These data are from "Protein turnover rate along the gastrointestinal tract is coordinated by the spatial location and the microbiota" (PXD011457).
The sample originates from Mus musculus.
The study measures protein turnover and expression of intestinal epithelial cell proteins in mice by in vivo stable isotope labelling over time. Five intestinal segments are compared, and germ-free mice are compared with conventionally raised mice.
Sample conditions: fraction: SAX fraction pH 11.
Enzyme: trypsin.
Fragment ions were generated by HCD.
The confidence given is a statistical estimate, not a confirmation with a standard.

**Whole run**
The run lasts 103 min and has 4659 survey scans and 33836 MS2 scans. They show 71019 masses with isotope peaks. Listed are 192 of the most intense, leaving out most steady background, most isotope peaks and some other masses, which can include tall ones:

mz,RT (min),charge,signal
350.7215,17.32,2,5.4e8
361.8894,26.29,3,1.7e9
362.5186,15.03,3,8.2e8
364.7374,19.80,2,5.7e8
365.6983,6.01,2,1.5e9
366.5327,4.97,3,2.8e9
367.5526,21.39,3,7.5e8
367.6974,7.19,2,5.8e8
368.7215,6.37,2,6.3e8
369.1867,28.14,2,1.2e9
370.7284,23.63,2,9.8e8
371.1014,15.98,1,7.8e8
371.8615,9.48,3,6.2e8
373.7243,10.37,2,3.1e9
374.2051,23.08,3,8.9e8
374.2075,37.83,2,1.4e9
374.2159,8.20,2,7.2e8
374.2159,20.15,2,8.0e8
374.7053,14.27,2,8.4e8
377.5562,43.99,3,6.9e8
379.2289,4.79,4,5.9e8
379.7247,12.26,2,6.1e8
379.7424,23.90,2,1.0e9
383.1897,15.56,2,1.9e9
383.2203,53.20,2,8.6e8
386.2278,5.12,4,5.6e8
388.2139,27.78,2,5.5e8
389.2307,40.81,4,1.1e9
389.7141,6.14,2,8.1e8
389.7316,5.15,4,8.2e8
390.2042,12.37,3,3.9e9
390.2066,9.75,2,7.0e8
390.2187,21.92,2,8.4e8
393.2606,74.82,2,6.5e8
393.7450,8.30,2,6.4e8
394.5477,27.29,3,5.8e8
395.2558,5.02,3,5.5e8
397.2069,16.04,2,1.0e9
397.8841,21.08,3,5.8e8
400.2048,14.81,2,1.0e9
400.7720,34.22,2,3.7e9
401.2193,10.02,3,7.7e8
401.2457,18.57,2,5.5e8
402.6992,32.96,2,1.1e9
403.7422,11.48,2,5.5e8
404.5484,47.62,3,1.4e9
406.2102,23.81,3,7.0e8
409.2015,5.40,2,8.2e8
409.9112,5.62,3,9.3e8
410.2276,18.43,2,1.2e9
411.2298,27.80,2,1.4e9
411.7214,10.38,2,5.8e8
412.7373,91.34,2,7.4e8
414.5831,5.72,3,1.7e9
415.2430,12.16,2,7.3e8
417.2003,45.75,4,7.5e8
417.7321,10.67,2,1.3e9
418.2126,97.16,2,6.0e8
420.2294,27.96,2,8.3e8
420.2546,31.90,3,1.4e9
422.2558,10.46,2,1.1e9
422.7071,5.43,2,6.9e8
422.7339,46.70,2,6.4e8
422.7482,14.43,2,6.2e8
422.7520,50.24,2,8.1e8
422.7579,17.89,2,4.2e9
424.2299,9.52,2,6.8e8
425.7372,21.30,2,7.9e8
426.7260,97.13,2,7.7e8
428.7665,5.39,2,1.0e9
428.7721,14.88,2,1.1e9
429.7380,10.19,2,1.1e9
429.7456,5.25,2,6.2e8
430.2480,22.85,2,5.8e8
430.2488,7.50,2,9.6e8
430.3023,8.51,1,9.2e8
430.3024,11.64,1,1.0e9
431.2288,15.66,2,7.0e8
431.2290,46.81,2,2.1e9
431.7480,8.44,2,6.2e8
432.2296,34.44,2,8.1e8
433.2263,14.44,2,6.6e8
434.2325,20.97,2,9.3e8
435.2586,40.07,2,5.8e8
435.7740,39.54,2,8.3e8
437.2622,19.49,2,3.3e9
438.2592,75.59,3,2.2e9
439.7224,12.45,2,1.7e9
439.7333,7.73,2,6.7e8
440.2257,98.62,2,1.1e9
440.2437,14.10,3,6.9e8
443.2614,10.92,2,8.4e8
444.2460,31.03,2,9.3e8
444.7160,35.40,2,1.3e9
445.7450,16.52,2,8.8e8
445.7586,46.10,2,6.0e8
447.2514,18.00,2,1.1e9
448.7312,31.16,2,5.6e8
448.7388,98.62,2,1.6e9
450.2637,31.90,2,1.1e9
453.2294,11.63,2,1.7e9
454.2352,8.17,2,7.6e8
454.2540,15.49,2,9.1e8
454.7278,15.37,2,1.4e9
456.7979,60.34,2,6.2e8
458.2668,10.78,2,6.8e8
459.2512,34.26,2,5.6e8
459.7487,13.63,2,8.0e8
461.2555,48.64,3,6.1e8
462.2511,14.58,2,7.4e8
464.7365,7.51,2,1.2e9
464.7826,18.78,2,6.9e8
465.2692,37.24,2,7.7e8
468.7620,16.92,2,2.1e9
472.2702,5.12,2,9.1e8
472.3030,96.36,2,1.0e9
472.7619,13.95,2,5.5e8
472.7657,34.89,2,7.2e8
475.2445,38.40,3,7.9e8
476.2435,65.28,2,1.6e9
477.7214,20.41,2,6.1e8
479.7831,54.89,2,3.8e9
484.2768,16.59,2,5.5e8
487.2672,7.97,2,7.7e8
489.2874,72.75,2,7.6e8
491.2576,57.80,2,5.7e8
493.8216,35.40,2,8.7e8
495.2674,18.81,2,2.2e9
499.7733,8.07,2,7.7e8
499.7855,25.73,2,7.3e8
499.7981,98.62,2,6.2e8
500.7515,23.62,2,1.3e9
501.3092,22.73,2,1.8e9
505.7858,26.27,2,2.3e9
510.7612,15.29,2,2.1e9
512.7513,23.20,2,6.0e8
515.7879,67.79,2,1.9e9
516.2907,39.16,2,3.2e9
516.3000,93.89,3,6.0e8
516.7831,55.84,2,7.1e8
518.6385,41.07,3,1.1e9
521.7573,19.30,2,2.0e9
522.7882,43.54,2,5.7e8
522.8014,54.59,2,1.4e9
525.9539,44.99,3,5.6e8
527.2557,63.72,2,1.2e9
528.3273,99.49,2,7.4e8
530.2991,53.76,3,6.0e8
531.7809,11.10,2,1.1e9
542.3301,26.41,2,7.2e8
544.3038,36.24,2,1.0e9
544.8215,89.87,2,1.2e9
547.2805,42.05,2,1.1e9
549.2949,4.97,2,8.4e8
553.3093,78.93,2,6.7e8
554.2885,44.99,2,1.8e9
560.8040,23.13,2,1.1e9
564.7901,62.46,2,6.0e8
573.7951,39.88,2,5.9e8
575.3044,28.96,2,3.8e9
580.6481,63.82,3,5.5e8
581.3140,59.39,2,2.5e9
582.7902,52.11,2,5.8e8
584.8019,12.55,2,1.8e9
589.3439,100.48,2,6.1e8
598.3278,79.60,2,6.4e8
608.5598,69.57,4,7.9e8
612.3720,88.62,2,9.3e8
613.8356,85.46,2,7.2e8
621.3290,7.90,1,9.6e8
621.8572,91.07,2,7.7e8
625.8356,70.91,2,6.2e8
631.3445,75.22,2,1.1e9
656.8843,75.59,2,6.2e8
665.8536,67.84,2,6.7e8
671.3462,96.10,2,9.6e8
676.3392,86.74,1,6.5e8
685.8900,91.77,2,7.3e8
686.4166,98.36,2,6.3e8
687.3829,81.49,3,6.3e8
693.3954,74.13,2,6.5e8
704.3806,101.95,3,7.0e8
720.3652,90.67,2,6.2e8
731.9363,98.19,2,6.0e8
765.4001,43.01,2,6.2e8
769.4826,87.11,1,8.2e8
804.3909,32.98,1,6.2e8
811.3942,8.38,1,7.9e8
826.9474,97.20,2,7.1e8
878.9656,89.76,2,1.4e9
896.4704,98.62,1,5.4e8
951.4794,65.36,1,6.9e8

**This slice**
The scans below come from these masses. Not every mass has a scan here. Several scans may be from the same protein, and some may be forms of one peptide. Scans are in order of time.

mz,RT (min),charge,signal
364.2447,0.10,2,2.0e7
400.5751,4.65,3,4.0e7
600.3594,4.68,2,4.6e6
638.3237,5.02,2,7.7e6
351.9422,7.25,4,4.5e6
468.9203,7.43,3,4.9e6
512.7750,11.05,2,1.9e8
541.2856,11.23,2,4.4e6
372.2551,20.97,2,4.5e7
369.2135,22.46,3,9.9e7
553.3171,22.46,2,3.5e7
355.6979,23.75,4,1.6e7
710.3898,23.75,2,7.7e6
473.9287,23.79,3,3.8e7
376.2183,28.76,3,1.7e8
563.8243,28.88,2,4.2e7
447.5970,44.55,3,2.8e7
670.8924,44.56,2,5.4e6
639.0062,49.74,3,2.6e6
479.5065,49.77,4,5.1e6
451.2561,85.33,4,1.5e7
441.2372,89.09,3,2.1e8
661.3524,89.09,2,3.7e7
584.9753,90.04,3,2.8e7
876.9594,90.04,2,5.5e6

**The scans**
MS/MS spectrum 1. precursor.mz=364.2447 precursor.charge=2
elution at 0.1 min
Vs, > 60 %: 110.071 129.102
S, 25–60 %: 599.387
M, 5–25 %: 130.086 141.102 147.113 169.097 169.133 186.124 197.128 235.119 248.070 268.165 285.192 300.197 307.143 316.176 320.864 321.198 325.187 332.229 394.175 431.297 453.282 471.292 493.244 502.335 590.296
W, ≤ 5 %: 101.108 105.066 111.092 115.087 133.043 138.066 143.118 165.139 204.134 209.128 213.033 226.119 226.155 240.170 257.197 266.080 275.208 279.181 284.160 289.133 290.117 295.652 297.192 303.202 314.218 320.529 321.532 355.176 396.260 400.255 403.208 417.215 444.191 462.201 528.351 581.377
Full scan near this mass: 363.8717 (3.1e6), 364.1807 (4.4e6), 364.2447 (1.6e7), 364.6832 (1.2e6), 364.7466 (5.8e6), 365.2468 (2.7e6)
Peptide: KPAVGKK (high)
Protein: Large ribosomal subunit protein uL4 (Rpl4, Q9D8E6)
Peaks accounted for: 101.108 a1 | 129.102 y1-H2O | 130.086 y1-NH3 | 147.113 y1 | 209.128 b2-NH3 | 226.155 b2 | 257.197 y2-H2O | 268.165 int PAV | 275.208 y2 | 279.181 b3-H2O | 285.192 int VGK | 297.192 b3 | 300.197 y6++ | 314.218 y3-H2O | 325.187 int PAVG | 332.229 y3 | 396.260 b4 | 431.297 y4 | 453.282 b5 | 502.335 y5 | 581.377 b6 | 599.387 y6

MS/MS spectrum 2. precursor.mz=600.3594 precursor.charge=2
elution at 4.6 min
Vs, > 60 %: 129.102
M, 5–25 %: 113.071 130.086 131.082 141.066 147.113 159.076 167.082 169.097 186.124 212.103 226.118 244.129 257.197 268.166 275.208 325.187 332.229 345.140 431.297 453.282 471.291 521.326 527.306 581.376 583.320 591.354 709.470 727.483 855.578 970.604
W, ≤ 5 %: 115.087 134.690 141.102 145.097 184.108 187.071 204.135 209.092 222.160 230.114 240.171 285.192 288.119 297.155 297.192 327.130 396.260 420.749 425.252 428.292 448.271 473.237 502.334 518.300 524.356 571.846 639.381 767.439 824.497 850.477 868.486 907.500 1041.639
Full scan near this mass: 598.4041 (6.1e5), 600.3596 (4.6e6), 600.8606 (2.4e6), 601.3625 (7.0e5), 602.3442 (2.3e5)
Compared with scan 1, the neutral mass is about 472.23 Da heavier. Recurring here: scan 1's y1, y2, y3, y4 and y5. Moved by the same mass: that scan's b4 to 868.486 (b9 here).
Peptide: GTADKKPAVGKK (high)
Protein: Large ribosomal subunit protein uL4 (Rpl4, Q9D8E6)
Peaks accounted for: 129.102 y1-H2O | 130.086 y1-NH3 | 131.082 a2 | 141.066 b2-H2O | 141.102 int PA-CO | 147.113 y1 | 159.076 b2 | 169.097 int PA | 186.124 int GK | 187.071 int AD | 212.103 b3-H2O | 230.114 b3 | 244.129 int DK | 257.197 y2-H2O | 268.166 int PAV | 275.208 y2 | 285.192 int VGK | 288.119 int TAD | 297.192 int KPA | 325.187 int PAVG | 327.130 b4-H2O | 332.229 y3 | 345.140 b4 | 396.260 int KPAV | 428.292 y8++ | 431.297 y4 | 453.282 int PAVGK | 473.237 b5 | 502.334 y5 | 518.300 b11-H2O++ | 521.326 y10++ | 527.306 b11++ | 571.846 y11++ | 583.320 b6-H2O | 591.354 precursor-H2O++ | 727.483 y7 | 850.477 b9-H2O | 855.578 y8 | 868.486 b9 | 907.500 b10-H2O | 970.604 y9 | 1041.639 y10

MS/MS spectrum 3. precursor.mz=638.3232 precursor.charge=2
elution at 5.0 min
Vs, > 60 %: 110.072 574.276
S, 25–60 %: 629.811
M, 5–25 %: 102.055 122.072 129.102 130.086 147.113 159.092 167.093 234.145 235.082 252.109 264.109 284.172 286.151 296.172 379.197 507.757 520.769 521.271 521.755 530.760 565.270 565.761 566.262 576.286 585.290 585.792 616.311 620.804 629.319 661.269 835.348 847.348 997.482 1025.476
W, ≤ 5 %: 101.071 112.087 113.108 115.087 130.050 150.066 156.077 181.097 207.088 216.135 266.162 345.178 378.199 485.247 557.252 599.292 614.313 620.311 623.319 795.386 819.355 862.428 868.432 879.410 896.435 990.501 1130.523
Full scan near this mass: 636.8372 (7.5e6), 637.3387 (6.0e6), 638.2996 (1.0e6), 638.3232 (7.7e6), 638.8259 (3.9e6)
Peptide: (ac)-SRQANRGTESK (high)
Protein: Trafficking protein particle complex subunit 3 (Trappc3, O55013)
Peaks accounted for: 101.071 Imm-Q | 102.055 a1 | 112.087 Imm-R-NH3 | 129.102 y1-H2O | 130.050 b1 | 130.086 y1-NH3 | 147.113 y1 | 216.135 y2-H2O | 234.145 y2 | 286.151 b2 | 345.178 y3-H2O | 378.199 b6++ | 485.247 b4 | 521.755 b9++ | 565.270 b10++ | 599.292 b5 | 629.319 precursor-H2O++ | 629.811 precursor-NH3++ | 795.386 b7-NH3 | 896.435 b8-NH3 | 990.501 y9 | 1025.476 b9-NH3

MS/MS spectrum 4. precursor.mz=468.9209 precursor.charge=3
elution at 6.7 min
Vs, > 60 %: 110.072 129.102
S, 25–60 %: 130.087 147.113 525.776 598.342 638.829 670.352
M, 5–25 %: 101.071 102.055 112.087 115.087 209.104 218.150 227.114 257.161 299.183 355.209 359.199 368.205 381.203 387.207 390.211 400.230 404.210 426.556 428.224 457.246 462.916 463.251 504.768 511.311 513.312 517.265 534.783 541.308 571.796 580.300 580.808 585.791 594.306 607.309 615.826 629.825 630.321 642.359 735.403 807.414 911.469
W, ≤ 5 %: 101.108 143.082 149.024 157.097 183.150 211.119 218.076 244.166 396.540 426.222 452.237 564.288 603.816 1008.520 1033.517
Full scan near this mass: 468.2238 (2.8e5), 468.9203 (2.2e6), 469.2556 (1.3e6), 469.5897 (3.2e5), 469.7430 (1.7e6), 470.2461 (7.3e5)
Peptide: AARELEHSRHAK (high)
Protein: ATPase family AAA domain-containing protein 3A (Atad3a, Q925I1)
Peaks accounted for: 101.108 Imm-K | 102.055 Imm-E | 110.072 Imm-H | 112.087 Imm-R-NH3 | 115.087 a2 | 129.102 y1-H2O | 130.087 y1-NH3 | 143.082 b2 | 147.113 y1 | 209.104 int HA | 218.150 y2 | 299.183 b3 | 355.209 y3 | 359.199 y6-H2O++ | 368.205 y6++ | 381.203 int HSR | 400.230 a4 | 404.210 b7++ | 428.224 b4 | 452.237 int SRHA | 462.916 precursor-H2O+++ | 463.251 precursor-H2O+++ iso1 | 511.311 y4 | 513.312 a5 | 517.265 b9-NH3++ | 525.776 b9++ | 541.308 b5 | 585.791 b10-NH3++ | 594.306 b10++ | 598.342 y5 | 629.825 b11++ | 642.359 a6 | 670.352 b6 | 735.403 y6 | 807.414 b7 | 1033.517 b9-NH3

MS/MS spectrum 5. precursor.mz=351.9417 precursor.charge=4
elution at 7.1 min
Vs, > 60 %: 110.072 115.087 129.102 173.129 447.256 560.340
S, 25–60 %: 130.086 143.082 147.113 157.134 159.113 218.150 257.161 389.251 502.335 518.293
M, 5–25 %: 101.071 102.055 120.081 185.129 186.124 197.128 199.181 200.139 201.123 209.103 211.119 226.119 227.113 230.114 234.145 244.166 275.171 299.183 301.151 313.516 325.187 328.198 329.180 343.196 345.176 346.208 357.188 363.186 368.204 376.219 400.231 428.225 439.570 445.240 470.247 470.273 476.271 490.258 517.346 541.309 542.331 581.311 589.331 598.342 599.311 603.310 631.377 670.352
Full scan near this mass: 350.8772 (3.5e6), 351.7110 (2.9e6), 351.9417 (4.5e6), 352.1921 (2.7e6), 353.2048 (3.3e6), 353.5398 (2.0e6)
Same neutral mass as scan 4, in a different charge state and at about the same time. The peaks in common include scan 4's b3, b4, b5, b6, y1, y2, y5 and y6++.
Peptide: AARELEHSRHAK (high)
Protein: ATPase family AAA domain-containing protein 3A (Atad3a, Q925I1)
Peaks accounted for: 102.055 Imm-E | 110.072 Imm-H | 115.087 a2 | 129.102 y1-H2O | 130.086 y1-NH3 | 143.082 b2 | 147.113 y1 | 200.139 y2-H2O | 201.123 y2-NH3 | 218.150 y2 | 299.183 b3 | 357.188 int ARE | 368.204 y6++ | 400.231 a4 | 428.225 b4 | 445.240 y11+++ | 470.273 int AREL | 541.309 b5 | 581.311 y5-NH3 | 598.342 y5 | 670.352 b6

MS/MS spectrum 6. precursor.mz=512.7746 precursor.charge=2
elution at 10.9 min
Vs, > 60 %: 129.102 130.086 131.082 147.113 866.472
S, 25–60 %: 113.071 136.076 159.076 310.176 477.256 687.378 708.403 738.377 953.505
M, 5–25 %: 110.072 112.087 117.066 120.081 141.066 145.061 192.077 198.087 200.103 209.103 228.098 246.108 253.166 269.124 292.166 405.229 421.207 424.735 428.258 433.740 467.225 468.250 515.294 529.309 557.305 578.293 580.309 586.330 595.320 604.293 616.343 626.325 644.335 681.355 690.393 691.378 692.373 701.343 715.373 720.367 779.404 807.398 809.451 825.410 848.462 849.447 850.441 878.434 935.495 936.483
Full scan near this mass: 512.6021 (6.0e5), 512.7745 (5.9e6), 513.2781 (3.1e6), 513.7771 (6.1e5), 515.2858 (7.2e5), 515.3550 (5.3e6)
Peptide: ASGTLREYK (high)
Protein: Large ribosomal subunit protein eL20 (Rpl18a, P62717)
Peaks accounted for: 112.087 Imm-R-NH3 | 117.066 int SG-CO | 129.102 y1-H2O | 130.086 y1-NH3 | 131.082 a2 | 136.076 Imm-Y | 141.066 b2-H2O | 145.061 int SG | 147.113 y1 | 159.076 b2 | 198.087 b3-H2O | 228.098 int SGT-H2O | 246.108 int SGT | 292.166 y2-H2O | 310.176 y2 | 405.229 y6++ | 421.207 y3-H2O | 424.735 y7-H2O++ | 428.258 int GTLR | 433.740 y7++ | 468.250 y8-H2O++ | 477.256 y8++ | 578.293 y4-NH3 | 586.330 b6 | 595.320 y4 | 687.378 a7 | 690.393 y5-H2O | 691.378 y5-NH3 | 708.403 y5 | 715.373 b7 | 809.451 y6 | 848.462 y7-H2O | 849.447 y7-NH3 | 850.441 a8 | 866.472 y7 | 878.434 b8 | 935.495 y8-H2O | 936.483 y8-NH3 | 953.505 y8

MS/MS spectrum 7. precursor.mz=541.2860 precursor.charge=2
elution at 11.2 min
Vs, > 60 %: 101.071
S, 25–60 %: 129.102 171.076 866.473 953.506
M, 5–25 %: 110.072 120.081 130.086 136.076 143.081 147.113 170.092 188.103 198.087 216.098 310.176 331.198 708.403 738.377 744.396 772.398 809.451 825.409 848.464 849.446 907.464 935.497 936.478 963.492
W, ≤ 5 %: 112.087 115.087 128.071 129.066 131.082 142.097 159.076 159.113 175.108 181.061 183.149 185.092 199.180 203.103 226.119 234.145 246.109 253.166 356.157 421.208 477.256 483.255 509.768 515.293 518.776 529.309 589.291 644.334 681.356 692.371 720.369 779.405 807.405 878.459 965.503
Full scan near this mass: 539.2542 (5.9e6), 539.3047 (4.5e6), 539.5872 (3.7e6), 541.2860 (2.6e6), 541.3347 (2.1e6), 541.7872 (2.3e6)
Compared with scan 6, this peptide measures about 57.02 Da heavier. The peaks in common include scan 6's y1, y2, y5, y6, y7, y8 and y8++. Shifted by that mass: that scan's b2 to 216.098, b7 to 772.398.
Peptide: (cam)-ASGTLREYK (fairly high)
Protein: Large ribosomal subunit protein eL20 (Rpl18a, P62717)
Peaks accounted for: 101.071 a1 | 112.087 Imm-R-NH3 | 129.066 b1 | 129.102 y1-H2O | 130.086 y1-NH3 | 131.082 int GT-CO | 136.076 Imm-Y | 147.113 y1 | 159.076 int GT | 188.103 a2 | 198.087 b2-H2O | 216.098 b2 | 246.109 int SGT | 310.176 y2 | 356.157 b4-H2O | 421.208 y3-H2O | 477.256 y8++ | 708.403 y5 | 744.396 a7 | 772.398 b7 | 809.451 y6 | 848.464 y7-H2O | 849.446 y7-NH3 | 866.473 y7 | 935.497 y8-H2O | 936.478 y8-NH3 | 953.506 y8

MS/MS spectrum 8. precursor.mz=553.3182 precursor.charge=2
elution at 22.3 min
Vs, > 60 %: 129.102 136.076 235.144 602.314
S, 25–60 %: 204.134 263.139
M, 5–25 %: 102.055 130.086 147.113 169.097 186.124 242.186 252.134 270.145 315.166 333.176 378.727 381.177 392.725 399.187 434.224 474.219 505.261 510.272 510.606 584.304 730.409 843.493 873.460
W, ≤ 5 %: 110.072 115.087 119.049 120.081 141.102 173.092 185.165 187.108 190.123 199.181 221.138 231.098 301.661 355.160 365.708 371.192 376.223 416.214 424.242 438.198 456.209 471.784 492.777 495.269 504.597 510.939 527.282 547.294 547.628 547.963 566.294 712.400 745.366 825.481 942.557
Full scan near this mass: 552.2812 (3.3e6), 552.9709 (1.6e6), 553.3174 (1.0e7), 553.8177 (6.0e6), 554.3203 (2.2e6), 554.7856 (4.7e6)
Peptide: YVLKPATEGK (high)
Protein: ATPase family AAA domain-containing protein 3A (Atad3a, Q925I1)
Peaks accounted for: 102.055 Imm-E | 129.102 y1-H2O | 130.086 y1-NH3 | 136.076 Imm-Y | 141.102 int PA-CO | 147.113 y1 | 169.097 int PA | 173.092 int AT | 186.124 y2-H2O | 187.108 y2-NH3 | 204.134 y2 | 231.098 int TE | 235.144 a2 | 242.186 int LK | 252.134 int PAT-H2O | 263.139 b2 | 270.145 int PAT | 301.661 y6++ | 315.166 y3-H2O | 333.176 y3 | 365.708 y7++ | 376.223 b3 | 399.187 int PATE | 416.214 y4-H2O | 434.224 y4 | 456.209 int PATEG | 471.784 y9++ | 505.261 y5 | 584.304 y6-H2O | 602.314 y6 | 712.400 y7-H2O | 730.409 y7 | 825.481 y8-H2O | 843.493 y8 | 942.557 y9

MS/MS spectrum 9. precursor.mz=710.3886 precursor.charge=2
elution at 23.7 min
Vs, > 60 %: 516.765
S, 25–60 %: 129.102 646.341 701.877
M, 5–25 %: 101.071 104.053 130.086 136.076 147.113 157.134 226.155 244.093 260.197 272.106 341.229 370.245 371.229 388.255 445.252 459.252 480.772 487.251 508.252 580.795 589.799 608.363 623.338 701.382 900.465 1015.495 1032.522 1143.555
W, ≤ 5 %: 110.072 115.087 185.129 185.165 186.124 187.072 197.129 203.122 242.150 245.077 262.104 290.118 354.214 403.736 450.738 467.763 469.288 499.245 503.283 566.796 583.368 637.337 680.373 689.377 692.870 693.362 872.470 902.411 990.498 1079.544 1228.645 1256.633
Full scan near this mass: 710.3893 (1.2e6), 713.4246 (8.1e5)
Peptide: LARQRYEDQLK (high)
Protein: ATPase family AAA domain-containing protein 3A (Atad3a, Q925I1)
Peaks accounted for: 101.071 Imm-Q | 129.102 y1-H2O | 130.086 y1-NH3 | 136.076 Imm-Y | 147.113 y1 | 157.134 a2 | 185.129 b2 | 242.150 int QL | 244.093 int DQ | 245.077 int ED | 260.197 y2 | 341.229 b3 | 370.245 y3-H2O | 371.229 y3-NH3 | 388.255 y3 | 450.738 b7-NH3++ | 459.252 b7++ | 469.288 b4 | 503.283 y4 | 508.252 b8-NH3++ | 516.765 b8++ | 580.795 b9++ | 608.363 b5-NH3 | 637.337 b10++ | 701.382 precursor-H2O++ | 701.877 precursor-NH3++ | 900.465 b7-NH3 | 1015.495 b8-NH3 | 1032.522 b8 | 1079.544 y8 | 1143.555 b9-NH3 | 1256.633 b10-NH3

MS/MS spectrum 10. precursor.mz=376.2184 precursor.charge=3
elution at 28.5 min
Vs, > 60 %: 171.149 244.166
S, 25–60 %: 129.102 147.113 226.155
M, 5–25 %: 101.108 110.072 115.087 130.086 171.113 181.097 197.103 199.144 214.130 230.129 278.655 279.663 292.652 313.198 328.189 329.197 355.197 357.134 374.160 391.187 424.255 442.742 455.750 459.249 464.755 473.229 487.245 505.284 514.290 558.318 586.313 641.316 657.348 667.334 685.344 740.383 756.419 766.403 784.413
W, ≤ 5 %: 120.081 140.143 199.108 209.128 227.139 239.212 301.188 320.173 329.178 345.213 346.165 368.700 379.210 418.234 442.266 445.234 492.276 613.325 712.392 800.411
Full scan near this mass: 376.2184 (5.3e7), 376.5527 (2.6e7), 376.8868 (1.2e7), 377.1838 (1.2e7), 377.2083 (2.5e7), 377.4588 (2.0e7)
Peptide: VVGRC(cam)LPTPK (high)
Protein: Large ribosomal subunit protein eL20 (Rpl18a, P62717)
Peaks accounted for: 101.108 Imm-K | 129.102 y1-H2O | 130.086 y1-NH3 | 147.113 y1 | 171.149 a2 | 199.144 b2 | 226.155 y2-H2O | 227.139 y2-NH3 | 244.166 y2 | 313.198 int VGR | 328.189 y3-NH3 | 345.213 y3 | 374.160 int GRC(cam) | 424.255 y4-H2O | 442.266 y4 | 455.750 y8-H2O++ | 464.755 y8++ | 473.229 int VGRC(cam) | 487.245 int GRC(cam)L | 505.284 y9-H2O++ | 514.290 y9++

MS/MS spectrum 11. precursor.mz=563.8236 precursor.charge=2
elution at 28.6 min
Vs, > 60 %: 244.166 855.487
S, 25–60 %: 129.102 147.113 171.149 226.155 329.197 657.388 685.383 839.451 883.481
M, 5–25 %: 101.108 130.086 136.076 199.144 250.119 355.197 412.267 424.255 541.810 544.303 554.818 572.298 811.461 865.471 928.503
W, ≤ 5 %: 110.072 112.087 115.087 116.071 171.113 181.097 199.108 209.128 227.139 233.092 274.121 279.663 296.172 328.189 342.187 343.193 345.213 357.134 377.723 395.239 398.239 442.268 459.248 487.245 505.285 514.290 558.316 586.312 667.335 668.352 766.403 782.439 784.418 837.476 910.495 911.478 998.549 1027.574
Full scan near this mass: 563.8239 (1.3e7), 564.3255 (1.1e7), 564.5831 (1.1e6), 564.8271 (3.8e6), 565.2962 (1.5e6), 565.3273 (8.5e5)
The same neutral mass as scan 10, in a different charge state and at about the same time. Shared peaks include that scan's b2, y1, y2, y3, y4 and y9++.
Peptide: VVGRC(cam)LPTPK (high)
Protein: Large ribosomal subunit protein eL20 (Rpl18a, P62717)
Peaks accounted for: 101.108 Imm-K | 112.087 Imm-R-NH3 | 129.102 y1-H2O | 130.086 y1-NH3 | 147.113 y1 | 171.113 int PT-CO | 171.149 a2 | 181.097 int PT-H2O | 199.108 int PT | 199.144 b2 | 226.155 y2-H2O | 227.139 y2-NH3 | 244.166 y2 | 274.121 int C(cam)L | 328.189 y3-NH3 | 343.193 b6++ | 345.213 y3 | 395.239 b4-NH3 | 412.267 b4 | 424.255 y4-H2O | 442.268 y4 | 487.245 int GRC(cam)L | 505.285 y9-H2O++ | 514.290 y9++ | 544.303 a5 | 554.818 precursor-H2O++ | 572.298 b5 | 657.388 a6 | 668.352 b6-NH3 | 685.383 b6 | 782.439 b7 | 855.487 a8 | 865.471 b8-H2O | 883.481 b8 | 910.495 y8-H2O | 911.478 y8-NH3 | 928.503 y8 | 1027.574 y9

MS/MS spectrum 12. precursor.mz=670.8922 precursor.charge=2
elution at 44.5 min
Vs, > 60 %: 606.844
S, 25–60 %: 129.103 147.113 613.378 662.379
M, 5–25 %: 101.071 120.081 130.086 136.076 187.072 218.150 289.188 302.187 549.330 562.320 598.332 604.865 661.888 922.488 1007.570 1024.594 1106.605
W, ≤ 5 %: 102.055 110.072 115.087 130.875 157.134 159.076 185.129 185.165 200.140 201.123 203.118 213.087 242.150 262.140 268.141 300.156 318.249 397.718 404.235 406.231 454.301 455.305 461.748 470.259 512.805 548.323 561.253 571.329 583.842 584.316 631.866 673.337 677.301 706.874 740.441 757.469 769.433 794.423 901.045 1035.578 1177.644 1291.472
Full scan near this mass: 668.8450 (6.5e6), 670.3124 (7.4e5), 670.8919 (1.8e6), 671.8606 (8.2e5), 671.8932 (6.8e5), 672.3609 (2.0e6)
Peptide: DALQRARQIAAK (high)
Protein: Far upstream element-binding protein 1 (Fubp1, Q91WJ8)
Peaks accounted for: 101.071 Imm-Q | 129.103 y1-H2O | 130.086 y1-NH3 | 147.113 y1 | 157.134 int AL-CO | 159.076 a2 | 185.129 int AL | 187.072 b2 | 200.140 y2-H2O | 201.123 y2-NH3 | 218.150 y2 | 242.150 int LQ | 289.188 y3 | 300.156 b3 | 397.718 b7-NH3++ | 406.231 b7++ | 461.748 b8-NH3++ | 470.259 b8++ | 512.805 y9-NH3++ | 562.320 b10++ | 584.316 b5 | 604.865 y11-NH3++ | 613.378 y11++ | 661.888 precursor-H2O++ | 662.379 precursor-NH3++ | 740.441 y7-NH3 | 757.469 y7 | 794.423 b7-NH3 | 922.488 b8-NH3 | 1024.594 y9-NH3 | 1035.578 b9-NH3 | 1106.605 b10-NH3 | 1177.644 b11-NH3

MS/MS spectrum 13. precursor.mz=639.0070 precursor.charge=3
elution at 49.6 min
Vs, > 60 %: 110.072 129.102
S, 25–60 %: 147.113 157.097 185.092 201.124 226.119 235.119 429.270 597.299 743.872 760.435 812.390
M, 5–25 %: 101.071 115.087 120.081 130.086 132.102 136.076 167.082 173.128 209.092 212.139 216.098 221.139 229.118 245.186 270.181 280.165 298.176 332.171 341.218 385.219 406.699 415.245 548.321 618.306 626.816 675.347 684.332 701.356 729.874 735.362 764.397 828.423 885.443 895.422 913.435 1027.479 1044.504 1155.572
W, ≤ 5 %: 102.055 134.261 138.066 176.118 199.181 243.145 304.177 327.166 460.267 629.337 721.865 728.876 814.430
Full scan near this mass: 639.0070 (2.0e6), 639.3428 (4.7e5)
Peptide: VERPDSQTNKPPHPSLL (high)
Protein: ATPase family AAA domain-containing protein 3A (Atad3a, Q925I1)
Peaks accounted for: 101.071 Imm-Q | 102.055 Imm-E | 110.072 Imm-H | 132.102 y1 | 157.097 int PS-CO | 167.082 int PS-H2O | 185.092 int PS | 201.124 a2 | 216.098 int SQ | 229.118 b2 | 235.119 int PH | 243.145 int NK | 245.186 y2 | 280.165 int PSL-H2O | 298.176 int PSL | 332.171 int PPH | 385.219 b3 | 406.699 b7++ | 429.270 y4 | 460.267 int KPPH | 548.321 y5-H2O | 597.299 b5 | 618.306 b11-NH3++ | 626.816 b11++ | 629.337 int PPHPSL | 675.347 b12++ | 684.332 b6 | 735.362 b13-NH3++ | 743.872 b13++ | 760.435 y7 | 812.390 b7 | 885.443 a8 | 895.422 b8-H2O | 913.435 b8 | 1027.479 b9 | 1155.572 b10

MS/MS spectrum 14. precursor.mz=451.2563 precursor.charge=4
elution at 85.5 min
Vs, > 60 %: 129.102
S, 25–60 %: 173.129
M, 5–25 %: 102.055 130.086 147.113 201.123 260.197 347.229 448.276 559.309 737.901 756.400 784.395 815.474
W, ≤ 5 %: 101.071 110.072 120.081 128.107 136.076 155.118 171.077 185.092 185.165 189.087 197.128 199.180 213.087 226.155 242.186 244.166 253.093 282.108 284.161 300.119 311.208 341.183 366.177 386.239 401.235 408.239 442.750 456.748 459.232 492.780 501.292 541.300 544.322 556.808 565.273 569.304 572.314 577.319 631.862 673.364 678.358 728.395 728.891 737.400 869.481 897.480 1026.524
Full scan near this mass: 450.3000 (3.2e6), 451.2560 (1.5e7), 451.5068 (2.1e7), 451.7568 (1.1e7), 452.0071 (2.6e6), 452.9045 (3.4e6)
Peptide: SLKPDSIRSQLETSLK (high)
Protein: Aflatoxin B1 aldehyde reductase member 2 (Akr7a2, Q8CG76)
Peaks accounted for: 101.071 Imm-Q | 102.055 Imm-E | 129.102 y1-H2O | 130.086 y1-NH3 | 147.113 y1 | 173.129 a2 | 201.123 b2 | 242.186 y2-H2O | 260.197 y2 | 282.108 int PDS-H2O | 300.119 int PDS | 311.208 b3-H2O | 341.183 int KPD | 347.229 y3 | 448.276 y4 | 492.780 b9++ | 541.300 b5 | 556.808 b10++ | 559.309 y5-H2O | 569.304 int PDSIR | 577.319 y5 | 728.395 b13++ | 728.891 y13-NH3++ | 737.400 y13++ | 737.901 y13++ iso1

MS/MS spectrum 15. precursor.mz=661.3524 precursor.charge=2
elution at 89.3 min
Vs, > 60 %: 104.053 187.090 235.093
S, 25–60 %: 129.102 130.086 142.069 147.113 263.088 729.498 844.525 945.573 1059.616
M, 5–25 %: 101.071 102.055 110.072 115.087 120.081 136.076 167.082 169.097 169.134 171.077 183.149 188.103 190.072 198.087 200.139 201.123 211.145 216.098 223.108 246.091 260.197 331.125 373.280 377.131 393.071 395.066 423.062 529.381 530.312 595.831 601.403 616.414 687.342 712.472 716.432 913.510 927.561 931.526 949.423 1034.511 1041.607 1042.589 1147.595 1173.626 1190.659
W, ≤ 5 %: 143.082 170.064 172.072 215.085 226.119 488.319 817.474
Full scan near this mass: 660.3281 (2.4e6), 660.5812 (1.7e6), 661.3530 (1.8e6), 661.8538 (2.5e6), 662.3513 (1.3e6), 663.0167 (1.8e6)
Peptide: MMNTDLSRILK (high)
Protein: Large ribosomal subunit protein uL4 (Rpl4, Q9D8E6)
Peaks accounted for: 104.053 Imm-M | 129.102 y1-H2O | 130.086 y1-NH3 | 147.113 y1 | 188.103 int NT-CO | 198.087 int NT-H2O | 201.123 int LS | 216.098 int NT | 235.093 a2 | 246.091 int MN | 260.197 y2 | 263.088 b2 | 331.125 int NTD | 373.280 y3 | 377.131 b3 | 529.381 y4 | 530.312 y9++ | 595.831 y10++ | 616.414 y5 | 712.472 y6-NH3 | 729.498 y6 | 844.525 y7 | 927.561 y8-H2O | 945.573 y8 | 949.423 b8 | 1041.607 y9-H2O | 1042.589 y9-NH3 | 1059.616 y9 | 1173.626 y10-NH3 | 1190.659 y10

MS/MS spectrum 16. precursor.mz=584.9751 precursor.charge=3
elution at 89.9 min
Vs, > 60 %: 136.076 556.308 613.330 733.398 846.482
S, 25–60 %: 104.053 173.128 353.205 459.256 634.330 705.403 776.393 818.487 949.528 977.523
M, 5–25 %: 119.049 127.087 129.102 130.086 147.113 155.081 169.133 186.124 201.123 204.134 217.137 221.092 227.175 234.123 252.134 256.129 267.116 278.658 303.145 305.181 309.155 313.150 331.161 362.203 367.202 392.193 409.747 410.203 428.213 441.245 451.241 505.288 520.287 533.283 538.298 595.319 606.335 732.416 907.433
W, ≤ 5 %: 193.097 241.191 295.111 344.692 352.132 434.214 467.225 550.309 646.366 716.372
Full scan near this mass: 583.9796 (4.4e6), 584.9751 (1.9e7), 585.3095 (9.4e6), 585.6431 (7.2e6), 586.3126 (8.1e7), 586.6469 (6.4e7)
Peptide: SLYRNVLMYGPPGTGK (high)
Protein: ATPase family AAA domain-containing protein 3A (Atad3a, Q925I1)
Peaks accounted for: 104.053 Imm-M | 127.087 int GP-CO | 129.102 y1-H2O | 130.086 y1-NH3 | 136.076 Imm-Y | 147.113 y1 | 155.081 int GP | 173.128 a2 | 186.124 y2-H2O | 193.097 int YG-CO | 201.123 b2 | 204.134 y2 | 221.092 int YG | 252.134 b4-NH3++ | 256.129 int PGT | 267.116 int MY-CO | 278.658 y6++ | 295.111 int MY | 305.181 y3 | 309.155 b5-NH3++ | 313.150 int PGTG | 352.132 int MYG | 362.203 y4 | 367.202 b6++ | 410.203 int PPGTG | 434.214 int YRN | 441.245 y5-H2O | 459.256 y5 | 520.287 b4 | 533.283 int YRNV | 538.298 y6-H2O | 556.308 y6 | 595.319 y7-H2O | 606.335 a5 | 613.330 y7 | 634.330 b5 | 705.403 a6 | 716.372 b6-NH3 | 733.398 b6 | 776.393 y8 | 818.487 a7 | 846.482 b7 | 907.433 y9 | 949.528 a8 | 977.523 b8

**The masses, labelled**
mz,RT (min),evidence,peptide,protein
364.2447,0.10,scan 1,KPAVGKK,Rpl4
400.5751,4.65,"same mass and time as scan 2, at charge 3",GTADKKPAVGKK,Rpl4
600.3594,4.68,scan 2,GTADKKPAVGKK,Rpl4
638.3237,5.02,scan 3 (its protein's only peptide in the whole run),(ac)-SRQANRGTESK,Trappc3 (rests on one peptide)
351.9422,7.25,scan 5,AARELEHSRHAK,Atad3a
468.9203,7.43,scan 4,AARELEHSRHAK,Atad3a
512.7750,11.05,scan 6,ASGTLREYK,Rpl18a
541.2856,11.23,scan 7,(cam)-ASGTLREYK,Rpl18a
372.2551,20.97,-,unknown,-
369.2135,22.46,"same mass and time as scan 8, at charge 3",YVLKPATEGK,Atad3a
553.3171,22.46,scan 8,YVLKPATEGK,Atad3a
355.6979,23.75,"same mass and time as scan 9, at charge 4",LARQRYEDQLK,Atad3a
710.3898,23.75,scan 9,LARQRYEDQLK,Atad3a
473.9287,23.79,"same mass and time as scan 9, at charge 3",LARQRYEDQLK,Atad3a
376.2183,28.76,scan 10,VVGRC(cam)LPTPK,Rpl18a
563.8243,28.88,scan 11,VVGRC(cam)LPTPK,Rpl18a
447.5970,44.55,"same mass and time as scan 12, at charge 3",DALQRARQIAAK,Fubp1
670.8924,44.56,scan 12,DALQRARQIAAK,Fubp1
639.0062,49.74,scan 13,VERPDSQTNKPPHPSLL,Atad3a
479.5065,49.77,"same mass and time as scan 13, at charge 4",VERPDSQTNKPPHPSLL,Atad3a
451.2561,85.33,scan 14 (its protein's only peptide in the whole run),SLKPDSIRSQLETSLK,Akr7a2 (rests on one peptide)
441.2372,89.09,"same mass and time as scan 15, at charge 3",MMNTDLSRILK,Rpl4
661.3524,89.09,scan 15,MMNTDLSRILK,Rpl4
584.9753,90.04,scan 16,SLYRNVLMYGPPGTGK,Atad3a
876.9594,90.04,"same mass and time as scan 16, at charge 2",SLYRNVLMYGPPGTGK,Atad3a

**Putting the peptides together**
- Scans 1, 2 and 15: 3 peptides of Large ribosomal subunit protein uL4 (Rpl4, Q9D8E6). These scans cover residues 284-294 and 373-384 of its 419 residues.
- Scans 4, 5, 8, 9, 13 and 16: 5 peptides of ATPase family AAA domain-containing protein 3A (Atad3a, Q925I1). These scans cover residues 60-71, 135-145, 342-357, 491-500 and 573-589 of its 591 residues.
- Scans 6, 7, 10 and 11: 2 peptides of Large ribosomal subunit protein eL20 (Rpl18a, P62717). These scans cover residues 3-21 of its 176 residues.